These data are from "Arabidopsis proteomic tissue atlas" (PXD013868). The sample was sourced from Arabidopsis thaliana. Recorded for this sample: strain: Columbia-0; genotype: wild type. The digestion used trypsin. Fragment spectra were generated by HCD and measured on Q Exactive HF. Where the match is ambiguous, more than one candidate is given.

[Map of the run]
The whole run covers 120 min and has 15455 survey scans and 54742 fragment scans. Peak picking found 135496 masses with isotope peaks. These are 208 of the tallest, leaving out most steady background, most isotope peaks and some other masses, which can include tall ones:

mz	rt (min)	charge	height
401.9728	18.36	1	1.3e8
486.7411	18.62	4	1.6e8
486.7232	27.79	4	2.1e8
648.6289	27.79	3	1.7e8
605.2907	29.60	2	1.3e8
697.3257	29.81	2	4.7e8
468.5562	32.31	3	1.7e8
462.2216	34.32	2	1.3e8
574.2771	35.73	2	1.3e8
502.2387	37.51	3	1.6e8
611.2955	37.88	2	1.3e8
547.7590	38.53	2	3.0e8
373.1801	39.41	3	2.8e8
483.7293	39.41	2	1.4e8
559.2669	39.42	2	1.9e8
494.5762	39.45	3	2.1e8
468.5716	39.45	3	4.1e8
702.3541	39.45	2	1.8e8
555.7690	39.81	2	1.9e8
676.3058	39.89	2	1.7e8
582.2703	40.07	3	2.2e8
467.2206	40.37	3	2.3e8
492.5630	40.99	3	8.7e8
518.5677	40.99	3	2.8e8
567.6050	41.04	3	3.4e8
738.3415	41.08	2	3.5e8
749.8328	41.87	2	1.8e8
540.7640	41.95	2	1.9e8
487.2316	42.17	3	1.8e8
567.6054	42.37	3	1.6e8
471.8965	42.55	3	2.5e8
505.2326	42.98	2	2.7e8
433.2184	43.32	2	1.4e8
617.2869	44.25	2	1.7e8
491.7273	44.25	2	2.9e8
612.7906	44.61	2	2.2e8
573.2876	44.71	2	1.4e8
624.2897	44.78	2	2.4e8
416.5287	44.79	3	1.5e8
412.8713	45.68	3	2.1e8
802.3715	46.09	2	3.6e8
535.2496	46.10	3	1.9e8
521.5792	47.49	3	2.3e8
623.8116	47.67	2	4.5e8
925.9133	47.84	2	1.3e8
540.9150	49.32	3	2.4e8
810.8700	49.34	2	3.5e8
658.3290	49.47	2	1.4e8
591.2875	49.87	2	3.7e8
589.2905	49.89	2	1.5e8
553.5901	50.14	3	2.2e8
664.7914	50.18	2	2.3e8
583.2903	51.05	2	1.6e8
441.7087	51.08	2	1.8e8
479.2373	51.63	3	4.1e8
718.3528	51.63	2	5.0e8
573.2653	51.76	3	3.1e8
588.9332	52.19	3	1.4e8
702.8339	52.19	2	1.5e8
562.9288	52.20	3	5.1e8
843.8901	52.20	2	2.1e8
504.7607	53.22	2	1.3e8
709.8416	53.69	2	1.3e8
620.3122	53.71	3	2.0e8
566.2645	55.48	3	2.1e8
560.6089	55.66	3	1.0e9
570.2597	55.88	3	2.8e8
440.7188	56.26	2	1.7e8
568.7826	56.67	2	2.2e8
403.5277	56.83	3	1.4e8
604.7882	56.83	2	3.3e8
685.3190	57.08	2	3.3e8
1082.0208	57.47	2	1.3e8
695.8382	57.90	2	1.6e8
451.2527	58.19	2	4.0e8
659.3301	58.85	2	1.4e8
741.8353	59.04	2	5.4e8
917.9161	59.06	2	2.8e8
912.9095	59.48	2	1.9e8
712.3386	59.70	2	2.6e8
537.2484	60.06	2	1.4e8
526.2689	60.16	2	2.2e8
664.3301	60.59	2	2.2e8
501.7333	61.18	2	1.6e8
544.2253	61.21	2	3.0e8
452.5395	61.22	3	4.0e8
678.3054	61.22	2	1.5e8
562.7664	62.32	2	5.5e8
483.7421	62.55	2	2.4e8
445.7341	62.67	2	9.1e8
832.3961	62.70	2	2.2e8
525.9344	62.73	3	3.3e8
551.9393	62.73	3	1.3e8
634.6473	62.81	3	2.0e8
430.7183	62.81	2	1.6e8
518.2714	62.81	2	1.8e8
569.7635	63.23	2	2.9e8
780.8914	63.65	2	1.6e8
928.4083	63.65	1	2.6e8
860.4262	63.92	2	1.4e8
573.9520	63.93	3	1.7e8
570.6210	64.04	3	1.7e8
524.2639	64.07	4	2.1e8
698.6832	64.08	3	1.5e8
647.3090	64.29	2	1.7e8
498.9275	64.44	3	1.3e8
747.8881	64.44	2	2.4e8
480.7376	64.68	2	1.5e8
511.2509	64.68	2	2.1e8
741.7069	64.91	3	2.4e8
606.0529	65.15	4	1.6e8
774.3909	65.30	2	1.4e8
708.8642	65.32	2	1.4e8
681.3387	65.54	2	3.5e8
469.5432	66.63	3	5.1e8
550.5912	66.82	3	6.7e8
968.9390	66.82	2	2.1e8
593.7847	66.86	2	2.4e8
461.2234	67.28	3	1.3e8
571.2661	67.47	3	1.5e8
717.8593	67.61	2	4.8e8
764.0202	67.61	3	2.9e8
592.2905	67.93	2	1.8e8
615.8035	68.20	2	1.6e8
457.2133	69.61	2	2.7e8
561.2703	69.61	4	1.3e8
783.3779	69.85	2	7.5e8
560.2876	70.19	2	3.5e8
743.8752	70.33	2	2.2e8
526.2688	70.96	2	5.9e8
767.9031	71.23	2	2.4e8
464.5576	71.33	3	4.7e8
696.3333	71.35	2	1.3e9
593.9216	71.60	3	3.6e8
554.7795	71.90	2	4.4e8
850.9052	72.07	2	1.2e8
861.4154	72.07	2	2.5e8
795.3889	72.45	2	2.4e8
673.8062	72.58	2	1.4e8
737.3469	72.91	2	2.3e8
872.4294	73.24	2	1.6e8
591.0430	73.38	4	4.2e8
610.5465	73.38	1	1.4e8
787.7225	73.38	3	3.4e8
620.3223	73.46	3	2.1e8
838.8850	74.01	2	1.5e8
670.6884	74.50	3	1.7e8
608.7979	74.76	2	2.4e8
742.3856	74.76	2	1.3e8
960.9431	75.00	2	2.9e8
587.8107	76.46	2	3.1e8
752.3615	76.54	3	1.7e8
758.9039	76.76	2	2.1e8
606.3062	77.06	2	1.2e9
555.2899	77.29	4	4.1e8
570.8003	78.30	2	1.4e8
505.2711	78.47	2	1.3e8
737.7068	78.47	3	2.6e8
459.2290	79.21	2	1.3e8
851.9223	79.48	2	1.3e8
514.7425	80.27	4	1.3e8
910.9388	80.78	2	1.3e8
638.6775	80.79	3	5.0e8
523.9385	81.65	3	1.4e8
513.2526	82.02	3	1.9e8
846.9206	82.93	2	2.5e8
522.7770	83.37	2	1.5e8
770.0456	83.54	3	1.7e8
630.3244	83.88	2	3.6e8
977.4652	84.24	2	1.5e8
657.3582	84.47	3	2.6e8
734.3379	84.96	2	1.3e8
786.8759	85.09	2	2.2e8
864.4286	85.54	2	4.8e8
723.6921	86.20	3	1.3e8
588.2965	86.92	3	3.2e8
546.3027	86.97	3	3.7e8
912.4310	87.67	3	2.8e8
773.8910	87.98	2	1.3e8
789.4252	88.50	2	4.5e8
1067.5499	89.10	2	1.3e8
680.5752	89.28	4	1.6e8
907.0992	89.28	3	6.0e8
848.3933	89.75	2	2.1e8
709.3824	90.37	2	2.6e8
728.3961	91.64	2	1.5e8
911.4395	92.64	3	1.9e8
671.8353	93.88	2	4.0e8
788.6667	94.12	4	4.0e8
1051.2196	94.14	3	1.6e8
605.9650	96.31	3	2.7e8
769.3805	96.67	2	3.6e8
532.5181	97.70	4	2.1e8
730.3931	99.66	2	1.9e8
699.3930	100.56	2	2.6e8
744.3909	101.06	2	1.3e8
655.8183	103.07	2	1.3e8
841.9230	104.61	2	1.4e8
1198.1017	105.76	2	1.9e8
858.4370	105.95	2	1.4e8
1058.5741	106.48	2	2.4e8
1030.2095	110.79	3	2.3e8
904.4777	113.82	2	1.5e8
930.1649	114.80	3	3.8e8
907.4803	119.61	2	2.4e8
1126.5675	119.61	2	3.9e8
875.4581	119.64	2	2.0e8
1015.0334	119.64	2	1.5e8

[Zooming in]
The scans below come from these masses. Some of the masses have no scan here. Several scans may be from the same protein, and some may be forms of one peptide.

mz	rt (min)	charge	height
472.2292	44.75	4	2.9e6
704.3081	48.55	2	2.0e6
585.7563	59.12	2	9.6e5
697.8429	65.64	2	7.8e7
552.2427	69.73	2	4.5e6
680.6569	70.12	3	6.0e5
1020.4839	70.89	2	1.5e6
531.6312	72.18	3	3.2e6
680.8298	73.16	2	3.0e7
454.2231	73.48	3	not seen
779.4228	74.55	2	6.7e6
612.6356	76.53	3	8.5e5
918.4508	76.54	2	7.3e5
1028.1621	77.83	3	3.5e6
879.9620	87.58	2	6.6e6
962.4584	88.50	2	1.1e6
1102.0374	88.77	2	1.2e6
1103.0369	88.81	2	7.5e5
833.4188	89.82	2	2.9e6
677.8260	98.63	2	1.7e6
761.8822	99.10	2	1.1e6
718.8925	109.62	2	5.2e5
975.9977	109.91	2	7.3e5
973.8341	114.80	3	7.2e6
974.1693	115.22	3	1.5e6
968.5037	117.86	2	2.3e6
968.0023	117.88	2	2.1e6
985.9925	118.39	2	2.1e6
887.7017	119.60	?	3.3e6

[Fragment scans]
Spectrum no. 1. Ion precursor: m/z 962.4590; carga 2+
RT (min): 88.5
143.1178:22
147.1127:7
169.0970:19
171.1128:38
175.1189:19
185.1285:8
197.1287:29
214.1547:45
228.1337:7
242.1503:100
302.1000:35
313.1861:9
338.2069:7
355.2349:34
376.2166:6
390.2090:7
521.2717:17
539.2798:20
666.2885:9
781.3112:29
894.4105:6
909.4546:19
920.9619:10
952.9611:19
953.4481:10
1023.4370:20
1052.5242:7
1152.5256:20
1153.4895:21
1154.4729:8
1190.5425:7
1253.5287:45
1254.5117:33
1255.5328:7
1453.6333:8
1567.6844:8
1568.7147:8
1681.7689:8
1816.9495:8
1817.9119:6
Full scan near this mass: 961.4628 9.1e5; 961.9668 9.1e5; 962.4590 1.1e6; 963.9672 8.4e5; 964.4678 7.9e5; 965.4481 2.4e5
Fragment assignments: 175.12 [y1] | 390.21 [y3] | 666.29 [y5] | 781.31 [y6] | 894.41 [y7] | 1023.44 [y8] | 1253.53 [y10] | 1453.63 [y12] | 1567.68 [y13] | 242.15 [b2] | 355.23 [b3] | 338.21 [b3-NH3] | 539.28 [b5-NH3] | 214.15 [a2] | 952.96 [precursor-NH3++] | 228.13 [int. LN]
First choice: QLLNSLTEEIDEM(ox)SQR with an M+2 precursor (prob. 80%) or QLLN(deam)SLTEEIDEM(ox)SQR with an M+1 precursor (prob. 20%)
From: SLH domain-containing protein (Q9LI75)

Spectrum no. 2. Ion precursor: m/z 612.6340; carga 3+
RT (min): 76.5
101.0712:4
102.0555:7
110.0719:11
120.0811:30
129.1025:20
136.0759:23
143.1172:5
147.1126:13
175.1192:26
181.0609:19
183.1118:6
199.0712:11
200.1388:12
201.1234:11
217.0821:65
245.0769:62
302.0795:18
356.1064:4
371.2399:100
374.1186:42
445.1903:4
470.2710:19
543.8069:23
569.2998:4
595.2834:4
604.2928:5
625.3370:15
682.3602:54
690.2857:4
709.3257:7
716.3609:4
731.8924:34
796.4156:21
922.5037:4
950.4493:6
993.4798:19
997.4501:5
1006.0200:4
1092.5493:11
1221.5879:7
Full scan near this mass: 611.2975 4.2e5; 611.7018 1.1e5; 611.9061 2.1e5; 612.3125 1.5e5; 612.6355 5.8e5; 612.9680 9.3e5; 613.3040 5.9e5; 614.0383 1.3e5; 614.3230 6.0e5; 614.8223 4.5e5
Fragment assignments: 175.12 [y1] | 371.24 [y3] | 470.27 [y8++] | 543.81 [y9++] | 625.34 [y10++] | 682.36 [y11++] | 731.89 [y12++] | 796.42 [y13++] | 245.08 [b2] | 374.12 [b3] | 922.50 [y8-NH3] | 356.11 [b3-H2O] | 217.08 [a2] | 569.30 [int. PSRLD] | 102.06 [Imm-E] | 120.08 [Imm-F] | 136.08 [Imm-Y]
First choice: DEEVNYFPSRLDPVR (prob. 99%)
From: Catalase-1 (CAT1, Q96528)

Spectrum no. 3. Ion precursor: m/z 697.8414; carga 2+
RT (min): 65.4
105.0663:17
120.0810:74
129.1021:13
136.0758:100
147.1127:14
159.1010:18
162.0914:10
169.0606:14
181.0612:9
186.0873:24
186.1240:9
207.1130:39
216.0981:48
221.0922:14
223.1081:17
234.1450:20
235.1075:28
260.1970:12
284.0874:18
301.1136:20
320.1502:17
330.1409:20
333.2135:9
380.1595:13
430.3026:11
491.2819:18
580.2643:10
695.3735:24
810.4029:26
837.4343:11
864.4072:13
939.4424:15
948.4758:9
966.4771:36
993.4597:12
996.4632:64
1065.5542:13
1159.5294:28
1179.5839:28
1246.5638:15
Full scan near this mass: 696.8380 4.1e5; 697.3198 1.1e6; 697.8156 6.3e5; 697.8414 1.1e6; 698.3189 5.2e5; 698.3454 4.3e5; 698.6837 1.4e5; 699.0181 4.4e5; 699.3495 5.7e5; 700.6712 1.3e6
Fragment assignments: 147.11 [y1] | 260.20 [y2] | 430.30 [y4] | 837.43 [y7] | 966.48 [y8] | 1065.55 [y9] | 1179.58 [y10] | 216.10 [b2] | 330.14 [b3] | 129.10 [y1-H2O] | 948.48 [y8-H2O] | 136.08 [Imm-Y]
First choice: SQNVEDYEGIIK (prob. 99%)
From: hypothetical protein (AT9943_LOCUS8433, A0A7G2EF98)
Probably co-isolated: FSYGEDGFGTVSK (2+), giving 234.15 [y2] | 235.11 [b2] | 333.21 [y3] | 491.28 [y5] | 695.37 [y7] | 810.40 [y8] | 939.44 [y9] | 996.46 [y10] | 1159.53 [y11] | 1246.56 [y12]

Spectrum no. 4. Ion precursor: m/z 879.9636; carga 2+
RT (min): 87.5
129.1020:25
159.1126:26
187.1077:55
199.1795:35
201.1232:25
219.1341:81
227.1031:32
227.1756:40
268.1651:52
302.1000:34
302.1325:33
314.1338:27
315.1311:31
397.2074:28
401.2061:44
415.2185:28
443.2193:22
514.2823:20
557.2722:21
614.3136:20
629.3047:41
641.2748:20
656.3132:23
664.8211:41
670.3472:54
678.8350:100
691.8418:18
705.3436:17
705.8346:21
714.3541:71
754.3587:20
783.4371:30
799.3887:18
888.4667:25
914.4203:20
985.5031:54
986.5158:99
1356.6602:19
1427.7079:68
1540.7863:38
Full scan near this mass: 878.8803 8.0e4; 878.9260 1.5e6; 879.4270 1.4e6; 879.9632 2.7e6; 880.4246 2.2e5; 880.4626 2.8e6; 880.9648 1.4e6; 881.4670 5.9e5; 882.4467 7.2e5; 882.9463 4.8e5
Fragment assignments: 219.13 [y2] | 888.47 [y8] | 187.11 [b2] | 401.21 [b4] | 514.28 [b5] | 629.30 [b6] | 614.31 [b11++] | 1356.66 [b12] | 678.84 [b12++] | 1427.71 [b13] | 714.35 [b13++] | 1540.79 [b14] | 201.12 [y2-H2O] | 268.17 [b3-H2O] | 705.34 [b13-H2O++] | 705.83 [b13-NH3++] | 159.11 [a2] | 199.18 [int. LL-CO] | 227.18 [int. LL] | 302.13 [int. SVD] | 315.13 [int. NEA] | 415.22 [int. SVDL]
First choice: VSVDLDELNKNEALLS (prob. 99%)
From: Adenylyl cyclase (DL3860C, Q1JPP0)

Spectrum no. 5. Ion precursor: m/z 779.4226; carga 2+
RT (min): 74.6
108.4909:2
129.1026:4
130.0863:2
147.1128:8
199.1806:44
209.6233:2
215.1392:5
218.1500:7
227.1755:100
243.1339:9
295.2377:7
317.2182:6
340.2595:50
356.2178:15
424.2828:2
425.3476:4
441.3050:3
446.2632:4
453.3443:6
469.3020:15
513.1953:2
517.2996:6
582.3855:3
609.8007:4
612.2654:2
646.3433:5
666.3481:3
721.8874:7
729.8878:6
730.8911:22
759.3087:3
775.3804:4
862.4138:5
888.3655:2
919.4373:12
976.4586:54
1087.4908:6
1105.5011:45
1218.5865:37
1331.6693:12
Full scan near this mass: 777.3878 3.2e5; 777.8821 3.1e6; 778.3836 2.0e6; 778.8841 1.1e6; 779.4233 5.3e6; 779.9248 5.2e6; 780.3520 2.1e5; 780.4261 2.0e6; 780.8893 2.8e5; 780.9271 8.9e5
Fragment assignments: 147.11 [y1] | 218.15 [y2] | 317.22 [y3] | 446.26 [y4] | 517.30 [y5] | 646.34 [y6] | 775.38 [y7] | 862.41 [y8] | 919.44 [y9] | 976.46 [y10] | 1105.50 [y11] | 1218.59 [y12] | 609.80 [y12++] | 1331.67 [y13] | 227.18 [b2] | 340.26 [b3] | 453.34 [b4] | 582.39 [b5] | 129.10 [y1-H2O] | 130.09 [y1-NH3] | 1087.49 [y11-H2O] | 199.18 [a2] | 425.35 [a4] | 215.14 [int. LE-CO] | 243.13 [int. LE] | 356.22 [int. ILE] | 469.30 [int. LILE]
First choice: LLILEGGSEEAEVAK (prob. 99%)
From: hypothetical protein (AT9943_LOCUS6359, A0A7G2E854)

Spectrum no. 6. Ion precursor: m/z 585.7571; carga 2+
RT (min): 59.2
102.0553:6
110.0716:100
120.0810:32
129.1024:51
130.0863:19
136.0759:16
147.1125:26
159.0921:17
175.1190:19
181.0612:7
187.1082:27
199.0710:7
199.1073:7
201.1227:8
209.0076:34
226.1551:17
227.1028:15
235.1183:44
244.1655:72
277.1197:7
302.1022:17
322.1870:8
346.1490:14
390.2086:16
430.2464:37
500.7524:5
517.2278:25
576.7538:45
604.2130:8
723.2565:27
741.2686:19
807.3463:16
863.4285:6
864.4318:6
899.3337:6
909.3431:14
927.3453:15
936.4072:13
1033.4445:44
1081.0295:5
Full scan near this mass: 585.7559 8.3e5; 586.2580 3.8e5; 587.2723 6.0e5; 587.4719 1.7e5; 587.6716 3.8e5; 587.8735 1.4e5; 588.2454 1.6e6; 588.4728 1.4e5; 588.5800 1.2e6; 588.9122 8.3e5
Fragment assignments: 147.11 [y1] | 244.17 [y2] | 430.25 [y3] | 807.35 [y6] | 1033.44 [y8] | 517.23 [y8++] | 235.12 [b2] | 741.27 [b6] | 927.35 [b7] | 129.10 [y1-H2O] | 130.09 [y1-NH3] | 226.16 [y2-H2O] | 346.15 [b3-H2O] | 723.26 [b6-H2O] | 909.34 [b7-H2O] | 576.75 [precursor-H2O++] | 199.11 [int. PE-CO] | 227.10 [int. PE] | 604.21 [int. PEMMD] | 102.06 [Imm-E] | 110.07 [Imm-H] | 159.09 [Imm-W]
First choice: HPEMMDWPK (prob. 99%)
From: hypothetical protein (AT9943_LOCUS6359, A0A7G2E854)

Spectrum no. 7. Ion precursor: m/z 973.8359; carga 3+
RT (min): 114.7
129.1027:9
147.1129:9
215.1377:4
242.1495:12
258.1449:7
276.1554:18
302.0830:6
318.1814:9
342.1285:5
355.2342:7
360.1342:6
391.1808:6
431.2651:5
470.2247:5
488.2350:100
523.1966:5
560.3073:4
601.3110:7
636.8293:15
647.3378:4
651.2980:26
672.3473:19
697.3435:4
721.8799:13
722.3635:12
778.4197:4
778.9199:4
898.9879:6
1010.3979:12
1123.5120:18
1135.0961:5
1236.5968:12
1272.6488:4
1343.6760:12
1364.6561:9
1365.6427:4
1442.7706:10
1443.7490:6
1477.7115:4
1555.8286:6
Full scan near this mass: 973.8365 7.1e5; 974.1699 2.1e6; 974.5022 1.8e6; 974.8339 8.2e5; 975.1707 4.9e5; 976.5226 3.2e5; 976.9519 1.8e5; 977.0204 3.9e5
Fragment assignments: 147.11 [y1] | 276.16 [y2] | 391.18 [y3] | 488.24 [y4] | 651.30 [y5] | 1123.51 [y9] | 1236.60 [y10] | 1364.66 [y11] | 1477.71 [y12] | 318.18 [b3] | 431.27 [b4] | 560.31 [b5] | 647.34 [b6] | 601.31 [b11++] | 1272.65 [b12] | 636.83 [b12++] | 1343.68 [b13] | 672.35 [b13++] | 1442.77 [b14] | 721.88 [b14++] | 1555.83 [b15] | 778.42 [b15++] | 898.99 [b17++] | 1135.10 [b21++] | 129.10 [y1-H2O] | 258.14 [y2-H2O] | 470.22 [y4-H2O] | 242.15 [int. IQ] | 342.13 [int. PDE] | 355.23 [int. IQI] | 360.13 [int. C(cam)QA] | 523.20 [int. C(cam)QAY] | 778.92 [b15++ M+1]
First choice: GFLLESKPEEAAAVIQIIC(cam)QAYPDEK (prob. 99%)
From: Adenylyl cyclase (DL3860C, Q1JPP0)

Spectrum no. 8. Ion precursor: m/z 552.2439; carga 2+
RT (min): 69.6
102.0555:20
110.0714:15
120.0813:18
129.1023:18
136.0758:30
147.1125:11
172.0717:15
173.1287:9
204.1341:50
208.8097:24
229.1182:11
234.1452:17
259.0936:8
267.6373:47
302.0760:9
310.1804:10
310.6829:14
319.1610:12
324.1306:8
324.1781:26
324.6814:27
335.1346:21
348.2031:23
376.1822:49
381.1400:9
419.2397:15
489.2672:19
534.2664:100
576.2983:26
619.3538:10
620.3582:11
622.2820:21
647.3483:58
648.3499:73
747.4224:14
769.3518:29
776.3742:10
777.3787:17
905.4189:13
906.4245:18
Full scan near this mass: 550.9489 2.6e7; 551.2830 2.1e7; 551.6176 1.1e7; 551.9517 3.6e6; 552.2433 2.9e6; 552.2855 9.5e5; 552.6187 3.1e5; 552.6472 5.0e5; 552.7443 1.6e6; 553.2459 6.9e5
Fragment assignments: 147.11 [y1] | 234.15 [y2] | 622.28 [y5] | 769.35 [y6] | 172.07 [b2] | 335.13 [b3] | 129.10 [y1-H2O] | 120.08 [Imm-F] | 136.08 [Imm-Y]
First choice: NGYFSWDSK (prob. 99%)
From: ABC transporter C family member 1 (ABCC1, Q9C8G9) (or a close relative)

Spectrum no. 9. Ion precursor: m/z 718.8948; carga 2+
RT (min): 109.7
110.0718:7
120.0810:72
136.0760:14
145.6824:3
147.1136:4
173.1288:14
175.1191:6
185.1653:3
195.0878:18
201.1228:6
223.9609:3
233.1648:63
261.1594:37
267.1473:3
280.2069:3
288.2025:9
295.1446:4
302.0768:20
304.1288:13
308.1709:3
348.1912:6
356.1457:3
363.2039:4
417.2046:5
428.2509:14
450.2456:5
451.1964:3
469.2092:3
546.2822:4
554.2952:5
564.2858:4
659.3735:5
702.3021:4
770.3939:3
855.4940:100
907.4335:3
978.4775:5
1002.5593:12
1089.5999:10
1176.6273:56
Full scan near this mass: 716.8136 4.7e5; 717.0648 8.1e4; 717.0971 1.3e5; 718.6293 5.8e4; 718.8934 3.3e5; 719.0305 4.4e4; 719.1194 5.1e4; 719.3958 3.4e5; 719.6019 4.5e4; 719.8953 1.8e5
Fragment assignments: 175.12 [y1] | 288.20 [y2] | 546.28 [y4] | 659.37 [y5] | 855.49 [y7] | 428.25 [y7++] | 1002.56 [y8] | 1089.60 [y9] | 1176.63 [y10] | 261.16 [b2] | 348.19 [b3] | 564.29 [b5-H2O] | 233.16 [a2] | 173.13 [int. LS-CO] | 201.12 [int. LS] | 120.08 [Imm-F]
First choice: FLSSFPVLEELR (prob. 99%)
From: F-box/LRR-repeat protein At3g58930 (At3g58930, Q8GXW6)

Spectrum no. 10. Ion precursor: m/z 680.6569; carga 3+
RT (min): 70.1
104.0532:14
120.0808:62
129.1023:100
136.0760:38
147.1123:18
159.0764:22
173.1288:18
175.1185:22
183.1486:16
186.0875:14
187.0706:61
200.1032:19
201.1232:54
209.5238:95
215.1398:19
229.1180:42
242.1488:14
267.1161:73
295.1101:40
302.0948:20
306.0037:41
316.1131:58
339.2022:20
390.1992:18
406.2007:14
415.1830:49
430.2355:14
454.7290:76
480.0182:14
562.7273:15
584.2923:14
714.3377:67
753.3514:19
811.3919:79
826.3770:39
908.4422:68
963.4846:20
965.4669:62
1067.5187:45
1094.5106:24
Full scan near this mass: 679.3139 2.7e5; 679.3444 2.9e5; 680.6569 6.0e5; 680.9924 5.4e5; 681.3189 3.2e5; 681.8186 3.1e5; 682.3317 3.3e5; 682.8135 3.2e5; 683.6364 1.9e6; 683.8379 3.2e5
Fragment assignments: 175.12 [y1] | 714.34 [y6] | 811.39 [y7] | 406.20 [y7++] | 908.44 [y8] | 454.73 [y8++] | 965.47 [y9] | 1094.51 [y10] | 187.07 [b2] | 316.11 [b3] | 415.18 [b4] | 159.08 [a2] | 173.13 [int. IS-CO] | 201.12 [int. IS] | 229.12 [int. EV] | 104.05 [Imm-M]
First choice: GEEVISMTVEGPPPPEESR (prob. 99%)
From: Small nuclear ribonucleoprotein-associated protein (At4g20440, A0A384KCA8)

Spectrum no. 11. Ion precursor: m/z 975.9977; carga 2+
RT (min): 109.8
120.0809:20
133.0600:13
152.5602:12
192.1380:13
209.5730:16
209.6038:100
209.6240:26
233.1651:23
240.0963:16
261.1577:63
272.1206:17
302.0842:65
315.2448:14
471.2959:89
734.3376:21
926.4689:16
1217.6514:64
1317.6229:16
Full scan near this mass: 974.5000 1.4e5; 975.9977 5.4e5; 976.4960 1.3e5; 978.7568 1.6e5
Fragment assignments: 471.30 [y5] | 1217.65 [y11] | 261.16 [b2] | 734.34 [b6] | 926.47 [b8-H2O] | 233.17 [a2] | 120.08 [Imm-F]
First choice: FLEQDTPLM(ox)IFEPLGGK (prob. 60%) or another sequence or form (prob. 40%)
From: Berberine bridge enzyme-like 22 (FAD-OXR, Q9SUC6), if the peptide is right

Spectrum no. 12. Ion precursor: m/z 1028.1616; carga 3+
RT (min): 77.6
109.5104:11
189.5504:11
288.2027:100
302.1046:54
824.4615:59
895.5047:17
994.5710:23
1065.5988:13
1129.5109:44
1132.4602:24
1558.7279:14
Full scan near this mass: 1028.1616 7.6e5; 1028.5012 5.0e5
Fragment assignments: 288.20 [y2] | 824.46 [y8] | 895.50 [y9] | 994.57 [y10] | 1065.60 [y11] | 1132.46 [b9] | 1129.51 [b20++]
First choice: RENQNPDYDPSELSSFHAVAPPGAVDIR with an M+1 precursor (prob. 60%) or another sequence or form (prob. 40%)
From: Suppressor of mec-8 and unc-52 protein homolog 2 (SMU2, O48713), if the peptide is right

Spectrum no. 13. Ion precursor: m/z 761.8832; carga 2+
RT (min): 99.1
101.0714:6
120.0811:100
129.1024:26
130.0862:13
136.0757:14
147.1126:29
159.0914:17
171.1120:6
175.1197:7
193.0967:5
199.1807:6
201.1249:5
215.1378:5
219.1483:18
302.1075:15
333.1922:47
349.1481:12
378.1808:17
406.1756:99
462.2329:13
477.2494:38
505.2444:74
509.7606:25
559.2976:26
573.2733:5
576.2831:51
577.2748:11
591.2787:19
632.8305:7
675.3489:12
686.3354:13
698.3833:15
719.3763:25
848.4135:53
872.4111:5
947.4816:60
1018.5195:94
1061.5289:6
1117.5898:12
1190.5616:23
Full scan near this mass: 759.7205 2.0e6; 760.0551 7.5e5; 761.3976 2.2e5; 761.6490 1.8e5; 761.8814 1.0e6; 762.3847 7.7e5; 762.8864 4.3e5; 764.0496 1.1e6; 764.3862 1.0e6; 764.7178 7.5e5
Fragment assignments: 147.11 [y1] | 333.19 [y2] | 462.23 [y3] | 591.28 [y4] | 719.38 [y5] | 848.41 [y6] | 947.48 [y7] | 1018.52 [y8] | 509.76 [y8++] | 1117.59 [y9] | 559.30 [y9++] | 632.83 [y10++] | 406.18 [b3] | 505.24 [b4] | 576.28 [b5] | 675.35 [b6] | 1061.53 [b9] | 1190.56 [b10] | 129.10 [y1-H2O] | 130.09 [y1-NH3] | 378.18 [a3] | 477.25 [a4] | 171.11 [int. VA] | 101.07 [Imm-Q] | 120.08 [Imm-F] | 159.09 [Imm-W]
First choice: (pyro)-QFFVAVEKEEWK (prob. 99%)
From: Eukaryotic initiation factor 4A-III homolog (EIF4A3, Q94A52)

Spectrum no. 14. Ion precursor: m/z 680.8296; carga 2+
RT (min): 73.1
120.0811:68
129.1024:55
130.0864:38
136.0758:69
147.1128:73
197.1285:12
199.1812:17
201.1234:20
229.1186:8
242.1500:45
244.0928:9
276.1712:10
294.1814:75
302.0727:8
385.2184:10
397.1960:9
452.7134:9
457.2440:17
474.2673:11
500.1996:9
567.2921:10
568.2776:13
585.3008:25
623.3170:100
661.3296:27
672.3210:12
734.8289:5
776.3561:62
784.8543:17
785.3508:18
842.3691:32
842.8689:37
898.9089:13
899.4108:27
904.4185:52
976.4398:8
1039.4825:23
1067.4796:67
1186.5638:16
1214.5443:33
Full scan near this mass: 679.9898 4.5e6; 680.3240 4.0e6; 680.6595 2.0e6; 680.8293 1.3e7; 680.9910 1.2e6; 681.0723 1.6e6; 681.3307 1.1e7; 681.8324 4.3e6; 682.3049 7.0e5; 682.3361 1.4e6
Fragment assignments: 147.11 [y1] | 294.18 [y2] | 457.24 [y3] | 585.30 [y4] | 976.44 [y7] | 623.32 [y9++] | 229.12 [b2] | 385.22 [b3] | 661.33 [b5] | 776.36 [b6] | 904.42 [b7] | 452.71 [b7++] | 1067.48 [b8] | 1214.54 [b9] | 129.10 [y1-H2O] | 130.09 [y1-NH3] | 276.17 [y2-H2O] | 567.29 [y4-H2O] | 568.28 [y4-NH3] | 201.12 [a2] | 1039.48 [a8] | 672.32 [precursor-NH3++] | 244.09 [int. DQ] | 120.08 [Imm-F] | 136.08 [Imm-Y]
First choice: DLRFEDQYFK (prob. 99%)
From: Berberine bridge enzyme-like 22 (FAD-OXR, Q9SUC6)

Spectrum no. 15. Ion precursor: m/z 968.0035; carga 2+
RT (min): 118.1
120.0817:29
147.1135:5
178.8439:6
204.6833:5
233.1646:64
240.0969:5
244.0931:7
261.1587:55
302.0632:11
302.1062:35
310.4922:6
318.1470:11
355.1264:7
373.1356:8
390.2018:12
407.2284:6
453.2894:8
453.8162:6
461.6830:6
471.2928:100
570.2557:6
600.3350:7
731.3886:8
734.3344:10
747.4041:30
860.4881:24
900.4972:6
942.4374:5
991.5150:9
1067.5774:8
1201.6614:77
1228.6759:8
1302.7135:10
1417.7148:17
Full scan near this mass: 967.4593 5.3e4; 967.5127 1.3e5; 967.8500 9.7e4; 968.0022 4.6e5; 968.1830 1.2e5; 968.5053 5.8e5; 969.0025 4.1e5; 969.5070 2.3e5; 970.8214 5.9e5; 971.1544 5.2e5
Fragment assignments: 147.11 [y1] | 471.29 [y5] | 600.34 [y6] | 747.40 [y7] | 860.49 [y8] | 1201.66 [y11] | 1302.71 [y12] | 261.16 [b2] | 390.20 [b3] | 734.33 [b6] | 233.16 [a2] | 244.09 [int. QD] | 355.13 [int. EQD-H2O] | 373.14 [int. EQD] | 120.08 [Imm-F]
First choice: FLEQDTPLMIFEPLGGK (prob. 99%)
From: Berberine bridge enzyme-like 22 (FAD-OXR, Q9SUC6)

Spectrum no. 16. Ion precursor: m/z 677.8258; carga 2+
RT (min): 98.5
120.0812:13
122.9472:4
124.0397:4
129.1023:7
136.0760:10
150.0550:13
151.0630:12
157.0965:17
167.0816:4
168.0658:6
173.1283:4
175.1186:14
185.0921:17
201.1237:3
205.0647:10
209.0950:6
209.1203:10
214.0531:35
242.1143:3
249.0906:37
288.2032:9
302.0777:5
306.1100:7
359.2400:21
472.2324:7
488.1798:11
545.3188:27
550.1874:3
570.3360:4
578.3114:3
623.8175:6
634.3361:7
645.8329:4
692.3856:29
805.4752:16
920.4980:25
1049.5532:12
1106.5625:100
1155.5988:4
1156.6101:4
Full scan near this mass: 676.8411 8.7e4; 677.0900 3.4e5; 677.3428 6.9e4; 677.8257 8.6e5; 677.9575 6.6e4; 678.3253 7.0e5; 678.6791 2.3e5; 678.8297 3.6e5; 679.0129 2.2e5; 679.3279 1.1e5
Fragment assignments: 175.12 [y1] | 288.20 [y2] | 359.24 [y3] | 545.32 [y4] | 692.39 [y5] | 805.48 [y6] | 920.50 [y7] | 1106.56 [y9] | 249.09 [b2] | 306.11 [b3] | 550.19 [b5] | 185.09 [b2-CH4SO] | 242.11 [b3-CH4SO] | 205.06 [int. M(ox)G] | 120.08 [Imm-F]
First choice: TM(ox)GEDLFWALR (prob. 85%) or TM(ox)GEDLFWAIR (prob. 10%)
From: Berberine bridge enzyme-like 22 (FAD-OXR, Q9SUC6) (or a close relative)

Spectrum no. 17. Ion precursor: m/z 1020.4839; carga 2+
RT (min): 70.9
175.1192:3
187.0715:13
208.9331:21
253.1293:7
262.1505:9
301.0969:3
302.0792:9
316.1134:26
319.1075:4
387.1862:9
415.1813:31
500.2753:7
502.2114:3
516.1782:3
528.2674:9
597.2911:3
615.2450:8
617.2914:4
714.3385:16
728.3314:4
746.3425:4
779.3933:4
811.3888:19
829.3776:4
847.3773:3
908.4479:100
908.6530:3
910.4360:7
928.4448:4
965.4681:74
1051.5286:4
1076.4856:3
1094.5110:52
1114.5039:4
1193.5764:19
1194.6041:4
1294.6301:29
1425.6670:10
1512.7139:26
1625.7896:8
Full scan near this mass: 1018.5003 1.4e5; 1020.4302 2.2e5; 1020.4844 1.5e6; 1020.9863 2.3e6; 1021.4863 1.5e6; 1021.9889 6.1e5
The same neutral mass as scan 10, at another charge. The peaks in common include scan 10's b3, b4, y1, y6, y7, y8, y9 and y10.
Fragment assignments: 175.12 [y1] | 262.15 [y2] | 617.29 [y5] | 714.34 [y6] | 811.39 [y7] | 908.45 [y8] | 965.47 [y9] | 1094.51 [y10] | 1193.58 [y11] | 597.29 [y11++] | 1294.63 [y12] | 1425.67 [y13] | 1512.71 [y14] | 1625.79 [y15] | 187.07 [b2] | 316.11 [b3] | 415.18 [b4] | 528.27 [b5] | 746.34 [b7] | 847.38 [b8] | 1076.49 [y10-H2O] | 728.33 [b7-H2O] | 829.38 [b8-H2O] | 928.44 [b9-H2O] | 1114.50 [b11-H2O] | 387.19 [a4] | 500.28 [a5]
First choice: GEEVISMTVEGPPPPEESR (prob. 99%)
From: Small nuclear ribonucleoprotein-associated protein (At4g20440, A0A384KCA8)

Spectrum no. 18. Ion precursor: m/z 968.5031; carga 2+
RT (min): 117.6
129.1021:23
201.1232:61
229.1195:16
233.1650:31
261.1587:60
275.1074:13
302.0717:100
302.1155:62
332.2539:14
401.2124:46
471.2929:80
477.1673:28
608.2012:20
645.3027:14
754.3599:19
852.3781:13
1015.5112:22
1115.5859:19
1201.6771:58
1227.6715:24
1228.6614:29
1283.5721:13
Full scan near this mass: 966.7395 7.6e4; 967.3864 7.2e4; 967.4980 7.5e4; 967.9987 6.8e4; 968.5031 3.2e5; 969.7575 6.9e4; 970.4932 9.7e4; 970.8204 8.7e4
Fragment assignments: 471.29 [y5] | 1201.68 [y11] | 261.16 [b2] | 129.10 [y1-H2O] | 233.17 [a2]
First choice: FLEQDTPLMIFEPLGGK with an M+1 precursor (prob. 60%) or another sequence or form (prob. 40%)
From: Berberine bridge enzyme-like 22 (FAD-OXR, Q9SUC6), if the peptide is right

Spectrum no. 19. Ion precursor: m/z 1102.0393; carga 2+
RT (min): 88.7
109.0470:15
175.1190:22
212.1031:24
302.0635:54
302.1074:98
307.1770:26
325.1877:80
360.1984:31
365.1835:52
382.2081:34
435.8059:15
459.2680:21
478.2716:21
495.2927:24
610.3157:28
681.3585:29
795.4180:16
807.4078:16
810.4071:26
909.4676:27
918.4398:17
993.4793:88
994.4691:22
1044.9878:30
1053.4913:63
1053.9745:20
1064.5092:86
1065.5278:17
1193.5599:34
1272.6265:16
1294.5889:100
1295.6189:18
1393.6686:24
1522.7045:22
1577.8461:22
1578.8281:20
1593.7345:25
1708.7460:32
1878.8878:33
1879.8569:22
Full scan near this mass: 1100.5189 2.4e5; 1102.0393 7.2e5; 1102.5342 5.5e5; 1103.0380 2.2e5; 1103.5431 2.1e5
Fragment assignments: 175.12 [y1] | 360.20 [y3] | 459.27 [y4] | 807.41 [y7] | 993.48 [y9] | 1064.51 [y10] | 1193.56 [y11] | 1294.59 [y12] | 1393.67 [y13] | 1522.70 [y14] | 1593.73 [y15] | 1878.89 [y18] | 212.10 [b2] | 325.19 [b3] | 382.21 [b4] | 495.29 [b5] | 610.32 [b6] | 681.36 [b7] | 810.41 [b8] | 909.47 [b9] | 918.44 [y8-H2O] | 307.18 [b3-H2O] | 365.18 [b4-NH3] | 478.27 [b5-NH3]
First choice: NPLGLDAEVTEAGENFSVGQR (prob. 99%)
From: ABC transporter C family member 1 (ABCC1, Q9C8G9)

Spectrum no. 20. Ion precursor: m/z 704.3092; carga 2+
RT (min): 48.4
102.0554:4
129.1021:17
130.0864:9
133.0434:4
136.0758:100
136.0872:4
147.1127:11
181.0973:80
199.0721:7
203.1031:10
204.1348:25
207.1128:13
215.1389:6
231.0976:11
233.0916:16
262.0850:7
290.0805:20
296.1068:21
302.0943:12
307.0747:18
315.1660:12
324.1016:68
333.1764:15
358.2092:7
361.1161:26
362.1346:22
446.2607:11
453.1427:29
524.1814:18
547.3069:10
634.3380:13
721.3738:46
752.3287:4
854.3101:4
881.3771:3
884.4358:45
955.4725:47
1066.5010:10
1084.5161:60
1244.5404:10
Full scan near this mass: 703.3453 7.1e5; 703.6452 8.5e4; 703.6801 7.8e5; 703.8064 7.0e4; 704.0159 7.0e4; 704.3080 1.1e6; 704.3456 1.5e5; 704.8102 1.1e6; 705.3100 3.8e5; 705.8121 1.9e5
Fragment assignments: 147.11 [y1] | 204.13 [y2] | 333.18 [y3] | 446.26 [y4] | 547.31 [y5] | 634.34 [y6] | 721.37 [y7] | 884.44 [y8] | 955.47 [y9] | 1084.52 [y10] | 1244.54 [y11] | 324.10 [b2] | 453.14 [b3] | 524.18 [b4] | 129.10 [y1-H2O] | 130.09 [y1-NH3] | 315.17 [y3-H2O] | 1066.50 [y10-H2O] | 296.11 [a2] | 215.14 [int. TL] | 262.09 [int. C(cam)E-CO] | 290.08 [int. C(cam)E] | 361.12 [int. C(cam)EA] | 102.06 [Imm-E] | 133.04 [Imm-C(cam)] | 136.08 [Imm-Y]
First choice: YC(cam)EAYSSTLEGK (prob. 99%)
From: Dynamin-related protein 3B (DRP3B, Q8LFT2)

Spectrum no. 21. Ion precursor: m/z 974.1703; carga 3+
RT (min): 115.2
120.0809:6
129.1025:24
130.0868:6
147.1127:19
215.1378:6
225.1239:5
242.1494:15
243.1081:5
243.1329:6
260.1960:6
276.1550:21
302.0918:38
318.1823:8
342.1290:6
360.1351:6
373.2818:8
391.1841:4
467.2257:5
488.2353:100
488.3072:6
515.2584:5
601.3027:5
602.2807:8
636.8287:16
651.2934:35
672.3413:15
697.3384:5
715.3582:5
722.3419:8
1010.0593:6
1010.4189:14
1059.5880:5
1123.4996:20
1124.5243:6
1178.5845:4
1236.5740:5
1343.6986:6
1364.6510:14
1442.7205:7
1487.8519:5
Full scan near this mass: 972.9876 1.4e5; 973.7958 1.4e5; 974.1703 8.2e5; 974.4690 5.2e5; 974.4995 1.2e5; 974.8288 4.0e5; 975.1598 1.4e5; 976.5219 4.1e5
Fragment assignments: 147.11 [y1] | 276.16 [y2] | 391.18 [y3] | 488.24 [y4] | 651.29 [y5] | 722.34 [y6] | 1010.42 [y8] | 1123.50 [y9] | 1236.57 [y10] | 1364.65 [y11] | 318.18 [b3] | 601.30 [b11++] | 636.83 [b12++] | 1343.70 [b13] | 672.34 [b13++] | 129.10 [y1-H2O] | 130.09 [y1-NH3] | 215.14 [int. LE-CO] | 225.12 [int. LE-H2O] | 242.15 [int. IQ] | 243.13 [int. LE] | 342.13 [int. PDE] | 360.14 [int. C(cam)QA] | 120.08 [Imm-F]
First choice: GFLLESKPEEAAAVIQIIC(cam)QAYPDEK with an M+1 precursor (prob. 99%)
From: Adenylyl cyclase (DL3860C, Q1JPP0)

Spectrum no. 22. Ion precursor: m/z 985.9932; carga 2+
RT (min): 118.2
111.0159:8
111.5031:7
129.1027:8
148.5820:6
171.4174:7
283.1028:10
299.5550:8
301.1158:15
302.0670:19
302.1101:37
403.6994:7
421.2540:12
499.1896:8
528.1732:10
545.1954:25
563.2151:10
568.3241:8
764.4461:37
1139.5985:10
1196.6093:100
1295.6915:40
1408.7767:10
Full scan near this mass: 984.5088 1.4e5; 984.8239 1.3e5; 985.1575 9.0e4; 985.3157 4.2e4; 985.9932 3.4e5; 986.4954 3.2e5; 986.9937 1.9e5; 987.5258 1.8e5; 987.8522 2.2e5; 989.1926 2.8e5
Fragment assignments: 421.25 [y3] | 568.32 [y4] | 764.45 [y6] | 1139.60 [y9] | 1196.61 [y10] | 1295.69 [y11] | 1408.78 [y12] | 301.12 [b3] | 563.22 [b5] | 283.10 [b3-H2O] | 545.20 [b5-H2O]
First choice: EGNFDLVGNNFPVFFVR (prob. 99%)
From: Catalase-1 (CAT1, Q96528)

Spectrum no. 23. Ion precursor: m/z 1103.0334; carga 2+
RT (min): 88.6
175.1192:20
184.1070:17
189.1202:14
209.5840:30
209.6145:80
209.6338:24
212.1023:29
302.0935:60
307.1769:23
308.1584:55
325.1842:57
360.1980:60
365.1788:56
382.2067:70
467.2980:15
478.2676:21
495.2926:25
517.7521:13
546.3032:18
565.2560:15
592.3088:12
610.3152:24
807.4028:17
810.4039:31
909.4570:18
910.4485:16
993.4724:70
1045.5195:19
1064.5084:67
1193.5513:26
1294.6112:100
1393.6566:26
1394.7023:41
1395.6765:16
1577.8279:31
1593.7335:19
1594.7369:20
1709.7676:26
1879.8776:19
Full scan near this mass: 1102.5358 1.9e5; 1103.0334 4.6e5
Fragment assignments: 175.12 [y1] | 360.20 [y3] | 546.30 [y5] | 807.40 [y7] | 993.47 [y9] | 1064.51 [y10] | 1193.55 [y11] | 1294.61 [y12] | 1393.66 [y13] | 1593.73 [y15] | 212.10 [b2] | 325.18 [b3] | 382.21 [b4] | 495.29 [b5] | 610.32 [b6] | 810.40 [b8] | 909.46 [b9] | 307.18 [b3-H2O] | 308.16 [b3-NH3] | 365.18 [b4-NH3] | 478.27 [b5-NH3] | 592.31 [b6-H2O] | 184.11 [a2] | 467.30 [a5] | 1594.74 [y15 M+1]
First choice: NPLGLDAEVTEAGENFSVGQR with an M+2 precursor (prob. 99%)
From: ABC transporter C family member 1 (ABCC1, Q9C8G9)

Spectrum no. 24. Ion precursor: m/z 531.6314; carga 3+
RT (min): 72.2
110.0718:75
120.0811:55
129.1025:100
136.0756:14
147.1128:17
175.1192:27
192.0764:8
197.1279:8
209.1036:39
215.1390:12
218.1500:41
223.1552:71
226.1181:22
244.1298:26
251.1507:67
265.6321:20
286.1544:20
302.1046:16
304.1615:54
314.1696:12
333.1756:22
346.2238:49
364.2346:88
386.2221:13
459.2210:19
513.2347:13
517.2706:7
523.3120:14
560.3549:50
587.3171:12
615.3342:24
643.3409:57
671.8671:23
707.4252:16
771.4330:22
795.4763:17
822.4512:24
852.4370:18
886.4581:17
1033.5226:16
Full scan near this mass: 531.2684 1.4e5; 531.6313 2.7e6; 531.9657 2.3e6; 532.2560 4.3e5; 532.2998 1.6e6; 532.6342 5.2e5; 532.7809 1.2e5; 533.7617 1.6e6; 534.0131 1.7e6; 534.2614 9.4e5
Fragment assignments: 175.12 [y1] | 304.16 [y2] | 265.63 [y4++] | 643.34 [y5] | 771.43 [y6] | 386.22 [y6++] | 886.46 [y7] | 1033.52 [y8] | 517.27 [y8++] | 615.33 [y10++] | 671.87 [y11++] | 251.15 [b2] | 364.23 [b3] | 560.35 [b5] | 707.43 [b6] | 822.45 [b7] | 286.15 [y2-H2O] | 513.23 [y4-NH3] | 346.22 [b3-H2O] | 523.31 [b9-H2O++] | 223.16 [a2] | 197.13 [int. PV] | 244.13 [int. DK] | 459.22 [int. PVFD] | 587.32 [int. PVFDK] | 110.07 [Imm-H] | 120.08 [Imm-F]
First choice: HIIPVFDKLPEER (prob. 99%)
From: hypothetical protein (AT9943_LOCUS8433, A0A7G2EF98)

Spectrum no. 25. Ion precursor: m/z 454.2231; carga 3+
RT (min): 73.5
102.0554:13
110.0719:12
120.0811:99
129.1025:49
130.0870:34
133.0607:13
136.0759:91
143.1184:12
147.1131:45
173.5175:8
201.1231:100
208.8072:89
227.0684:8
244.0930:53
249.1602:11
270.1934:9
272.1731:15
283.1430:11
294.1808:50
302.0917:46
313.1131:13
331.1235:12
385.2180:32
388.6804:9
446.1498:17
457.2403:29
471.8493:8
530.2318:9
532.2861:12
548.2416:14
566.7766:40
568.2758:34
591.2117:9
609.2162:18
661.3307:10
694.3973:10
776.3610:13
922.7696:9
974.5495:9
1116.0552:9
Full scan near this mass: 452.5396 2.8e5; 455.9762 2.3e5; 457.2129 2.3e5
Same neutral mass as scan 14, at another charge and at about the same time. Recurring here: that scan's b3, b5, b6, y1, y2 and y3.
Fragment assignments: 147.11 [y1] | 294.18 [y2] | 457.24 [y3] | 566.78 [y8++] | 385.22 [b3] | 532.29 [b4] | 661.33 [b5] | 776.36 [b6] | 388.68 [b6++] | 129.10 [y1-H2O] | 130.09 [y1-NH3] | 568.28 [y4-NH3] | 201.12 [a2] | 244.09 [int. DQ] | 270.19 [int. LR] | 548.24 [int. RFED] | 102.06 [Imm-E] | 120.08 [Imm-F] | 136.08 [Imm-Y]
First choice: DLRFEDQYFK (prob. 99%)
From: Berberine bridge enzyme-like 22 (FAD-OXR, Q9SUC6)

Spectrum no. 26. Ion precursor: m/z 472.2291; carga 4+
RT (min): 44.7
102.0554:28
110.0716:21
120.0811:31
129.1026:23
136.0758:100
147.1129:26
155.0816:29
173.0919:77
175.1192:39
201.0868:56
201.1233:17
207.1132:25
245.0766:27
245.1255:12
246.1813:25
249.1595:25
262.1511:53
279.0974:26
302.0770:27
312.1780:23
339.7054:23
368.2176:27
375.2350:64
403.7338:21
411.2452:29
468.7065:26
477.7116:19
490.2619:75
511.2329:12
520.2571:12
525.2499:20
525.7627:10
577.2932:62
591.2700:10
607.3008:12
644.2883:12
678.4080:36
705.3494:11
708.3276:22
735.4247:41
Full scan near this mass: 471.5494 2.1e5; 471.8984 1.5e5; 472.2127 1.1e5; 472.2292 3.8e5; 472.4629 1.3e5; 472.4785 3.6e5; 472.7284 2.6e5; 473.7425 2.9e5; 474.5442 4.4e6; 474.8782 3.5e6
Fragment assignments: 175.12 [y1] | 262.15 [y2] | 375.24 [y3] | 490.26 [y4] | 577.29 [y5] | 705.35 [y6] | 477.71 [b8++] | 591.27 [b10++] | 245.13 [y2-NH3] | 468.71 [b8-H2O++] | 525.25 [b9-H2O++] | 102.06 [Imm-E] | 110.07 [Imm-H]
First choice: HDKEIEDSLNQSDISR (prob. 90%)
From: ABC transporter C family member 1 (ABCC1, Q9C8G9)

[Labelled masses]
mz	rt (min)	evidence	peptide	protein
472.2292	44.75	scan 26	HDKEIEDSLNQSDISR	ABCC1
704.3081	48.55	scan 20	YC(cam)EAYSSTLEGK	DRP3B
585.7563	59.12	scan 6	HPEMMDWPK	hypothetical protein (A0A7G2E854)
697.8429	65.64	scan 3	SQNVEDYEGIIK	hypothetical protein (A0A7G2EF98)
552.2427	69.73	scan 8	NGYFSWDSK	ABCC1 (or a close relative)
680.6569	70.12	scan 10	GEEVISMTVEGPPPPEESR	Small nuclear ribonucleoprotein-associated protein (A0A384KCA8)
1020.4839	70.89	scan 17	GEEVISMTVEGPPPPEESR	Small nuclear ribonucleoprotein-associated protein (A0A384KCA8)
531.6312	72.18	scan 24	HIIPVFDKLPEER	hypothetical protein (A0A7G2EF98)
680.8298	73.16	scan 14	DLRFEDQYFK	FAD-OXR
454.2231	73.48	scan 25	DLRFEDQYFK	FAD-OXR
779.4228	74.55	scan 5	LLILEGGSEEAEVAK	hypothetical protein (A0A7G2E854)
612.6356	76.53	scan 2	DEEVNYFPSRLDPVR	CAT1
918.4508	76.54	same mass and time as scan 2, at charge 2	DEEVNYFPSRLDPVR	CAT1
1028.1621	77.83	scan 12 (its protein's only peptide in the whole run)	RENQNPDYDPSELSSFHAVAPPGAVDIR with an M+1 precursor (uncertain)	SMU2, if the peptide is right (rests on one peptide)
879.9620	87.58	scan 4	VSVDLDELNKNEALLS	Adenylyl cyclase (Q1JPP0)
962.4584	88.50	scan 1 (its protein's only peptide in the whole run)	QLLNSLTEEIDEM(ox)SQR with an M+2 precursor (uncertain)	SLH domain-containing protein (Q9LI75) (rests on one peptide)
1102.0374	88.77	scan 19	NPLGLDAEVTEAGENFSVGQR	ABCC1
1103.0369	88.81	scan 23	NPLGLDAEVTEAGENFSVGQR with an M+2 precursor	ABCC1
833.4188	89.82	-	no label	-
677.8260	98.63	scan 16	TM(ox)GEDLFWALR	FAD-OXR (or a close relative)
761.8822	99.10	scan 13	(pyro)-QFFVAVEKEEWK	EIF4A3
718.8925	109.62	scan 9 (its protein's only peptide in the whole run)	FLSSFPVLEELR	At3g58930 (rests on one peptide)
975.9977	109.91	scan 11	FLEQDTPLM(ox)IFEPLGGK (uncertain)	FAD-OXR, if the peptide is right
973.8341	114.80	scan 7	GFLLESKPEEAAAVIQIIC(cam)QAYPDEK	Adenylyl cyclase (Q1JPP0)
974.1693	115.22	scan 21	GFLLESKPEEAAAVIQIIC(cam)QAYPDEK with an M+1 precursor	Adenylyl cyclase (Q1JPP0)
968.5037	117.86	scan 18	FLEQDTPLMIFEPLGGK with an M+1 precursor (uncertain)	FAD-OXR, if the peptide is right
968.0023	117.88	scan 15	FLEQDTPLMIFEPLGGK	FAD-OXR
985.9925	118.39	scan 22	EGNFDLVGNNFPVFFVR	CAT1
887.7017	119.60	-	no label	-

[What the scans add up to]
- Scans 2 and 22: 2 peptides of Catalase-1 (CAT1, Q96528). These scans cover residues 130-146 and 387-401 of its 492 residues.
- Scans 3 and 24: 2 peptides of hypothetical protein (AT9943_LOCUS8433, A0A7G2EF98). These scans cover residues 29-40 and 282-294 of its 1652 residues.
- Scans 4, 7 and 21: 2 peptides of Adenylyl cyclase (DL3860C, Q1JPP0). These scans cover residues 297-322 and 375-390 of its 390 residues.
- Scans 5 and 6: 2 peptides of hypothetical protein (AT9943_LOCUS6359, A0A7G2E854). These scans cover residues 347-361 and 368-376 of its 419 residues.
- Scans 8, 19, 23 and 26: 3 peptides of ABC transporter C family member 1 (ABCC1, Q9C8G9). These scans cover residues 618-626, 1359-1379 and 1563-1578 of its 1622 residues. 1 of the peptides could also come from a close relative.
- Scans 14, 15, 16 and 25: 3 peptides of Berberine bridge enzyme-like 22 (FAD-OXR, Q9SUC6). These scans cover residues 221-231, 363-372 and 394-410 of its 530 residues. 1 of the peptides could also come from a close relative. Scans 11 and 18 may belong here too.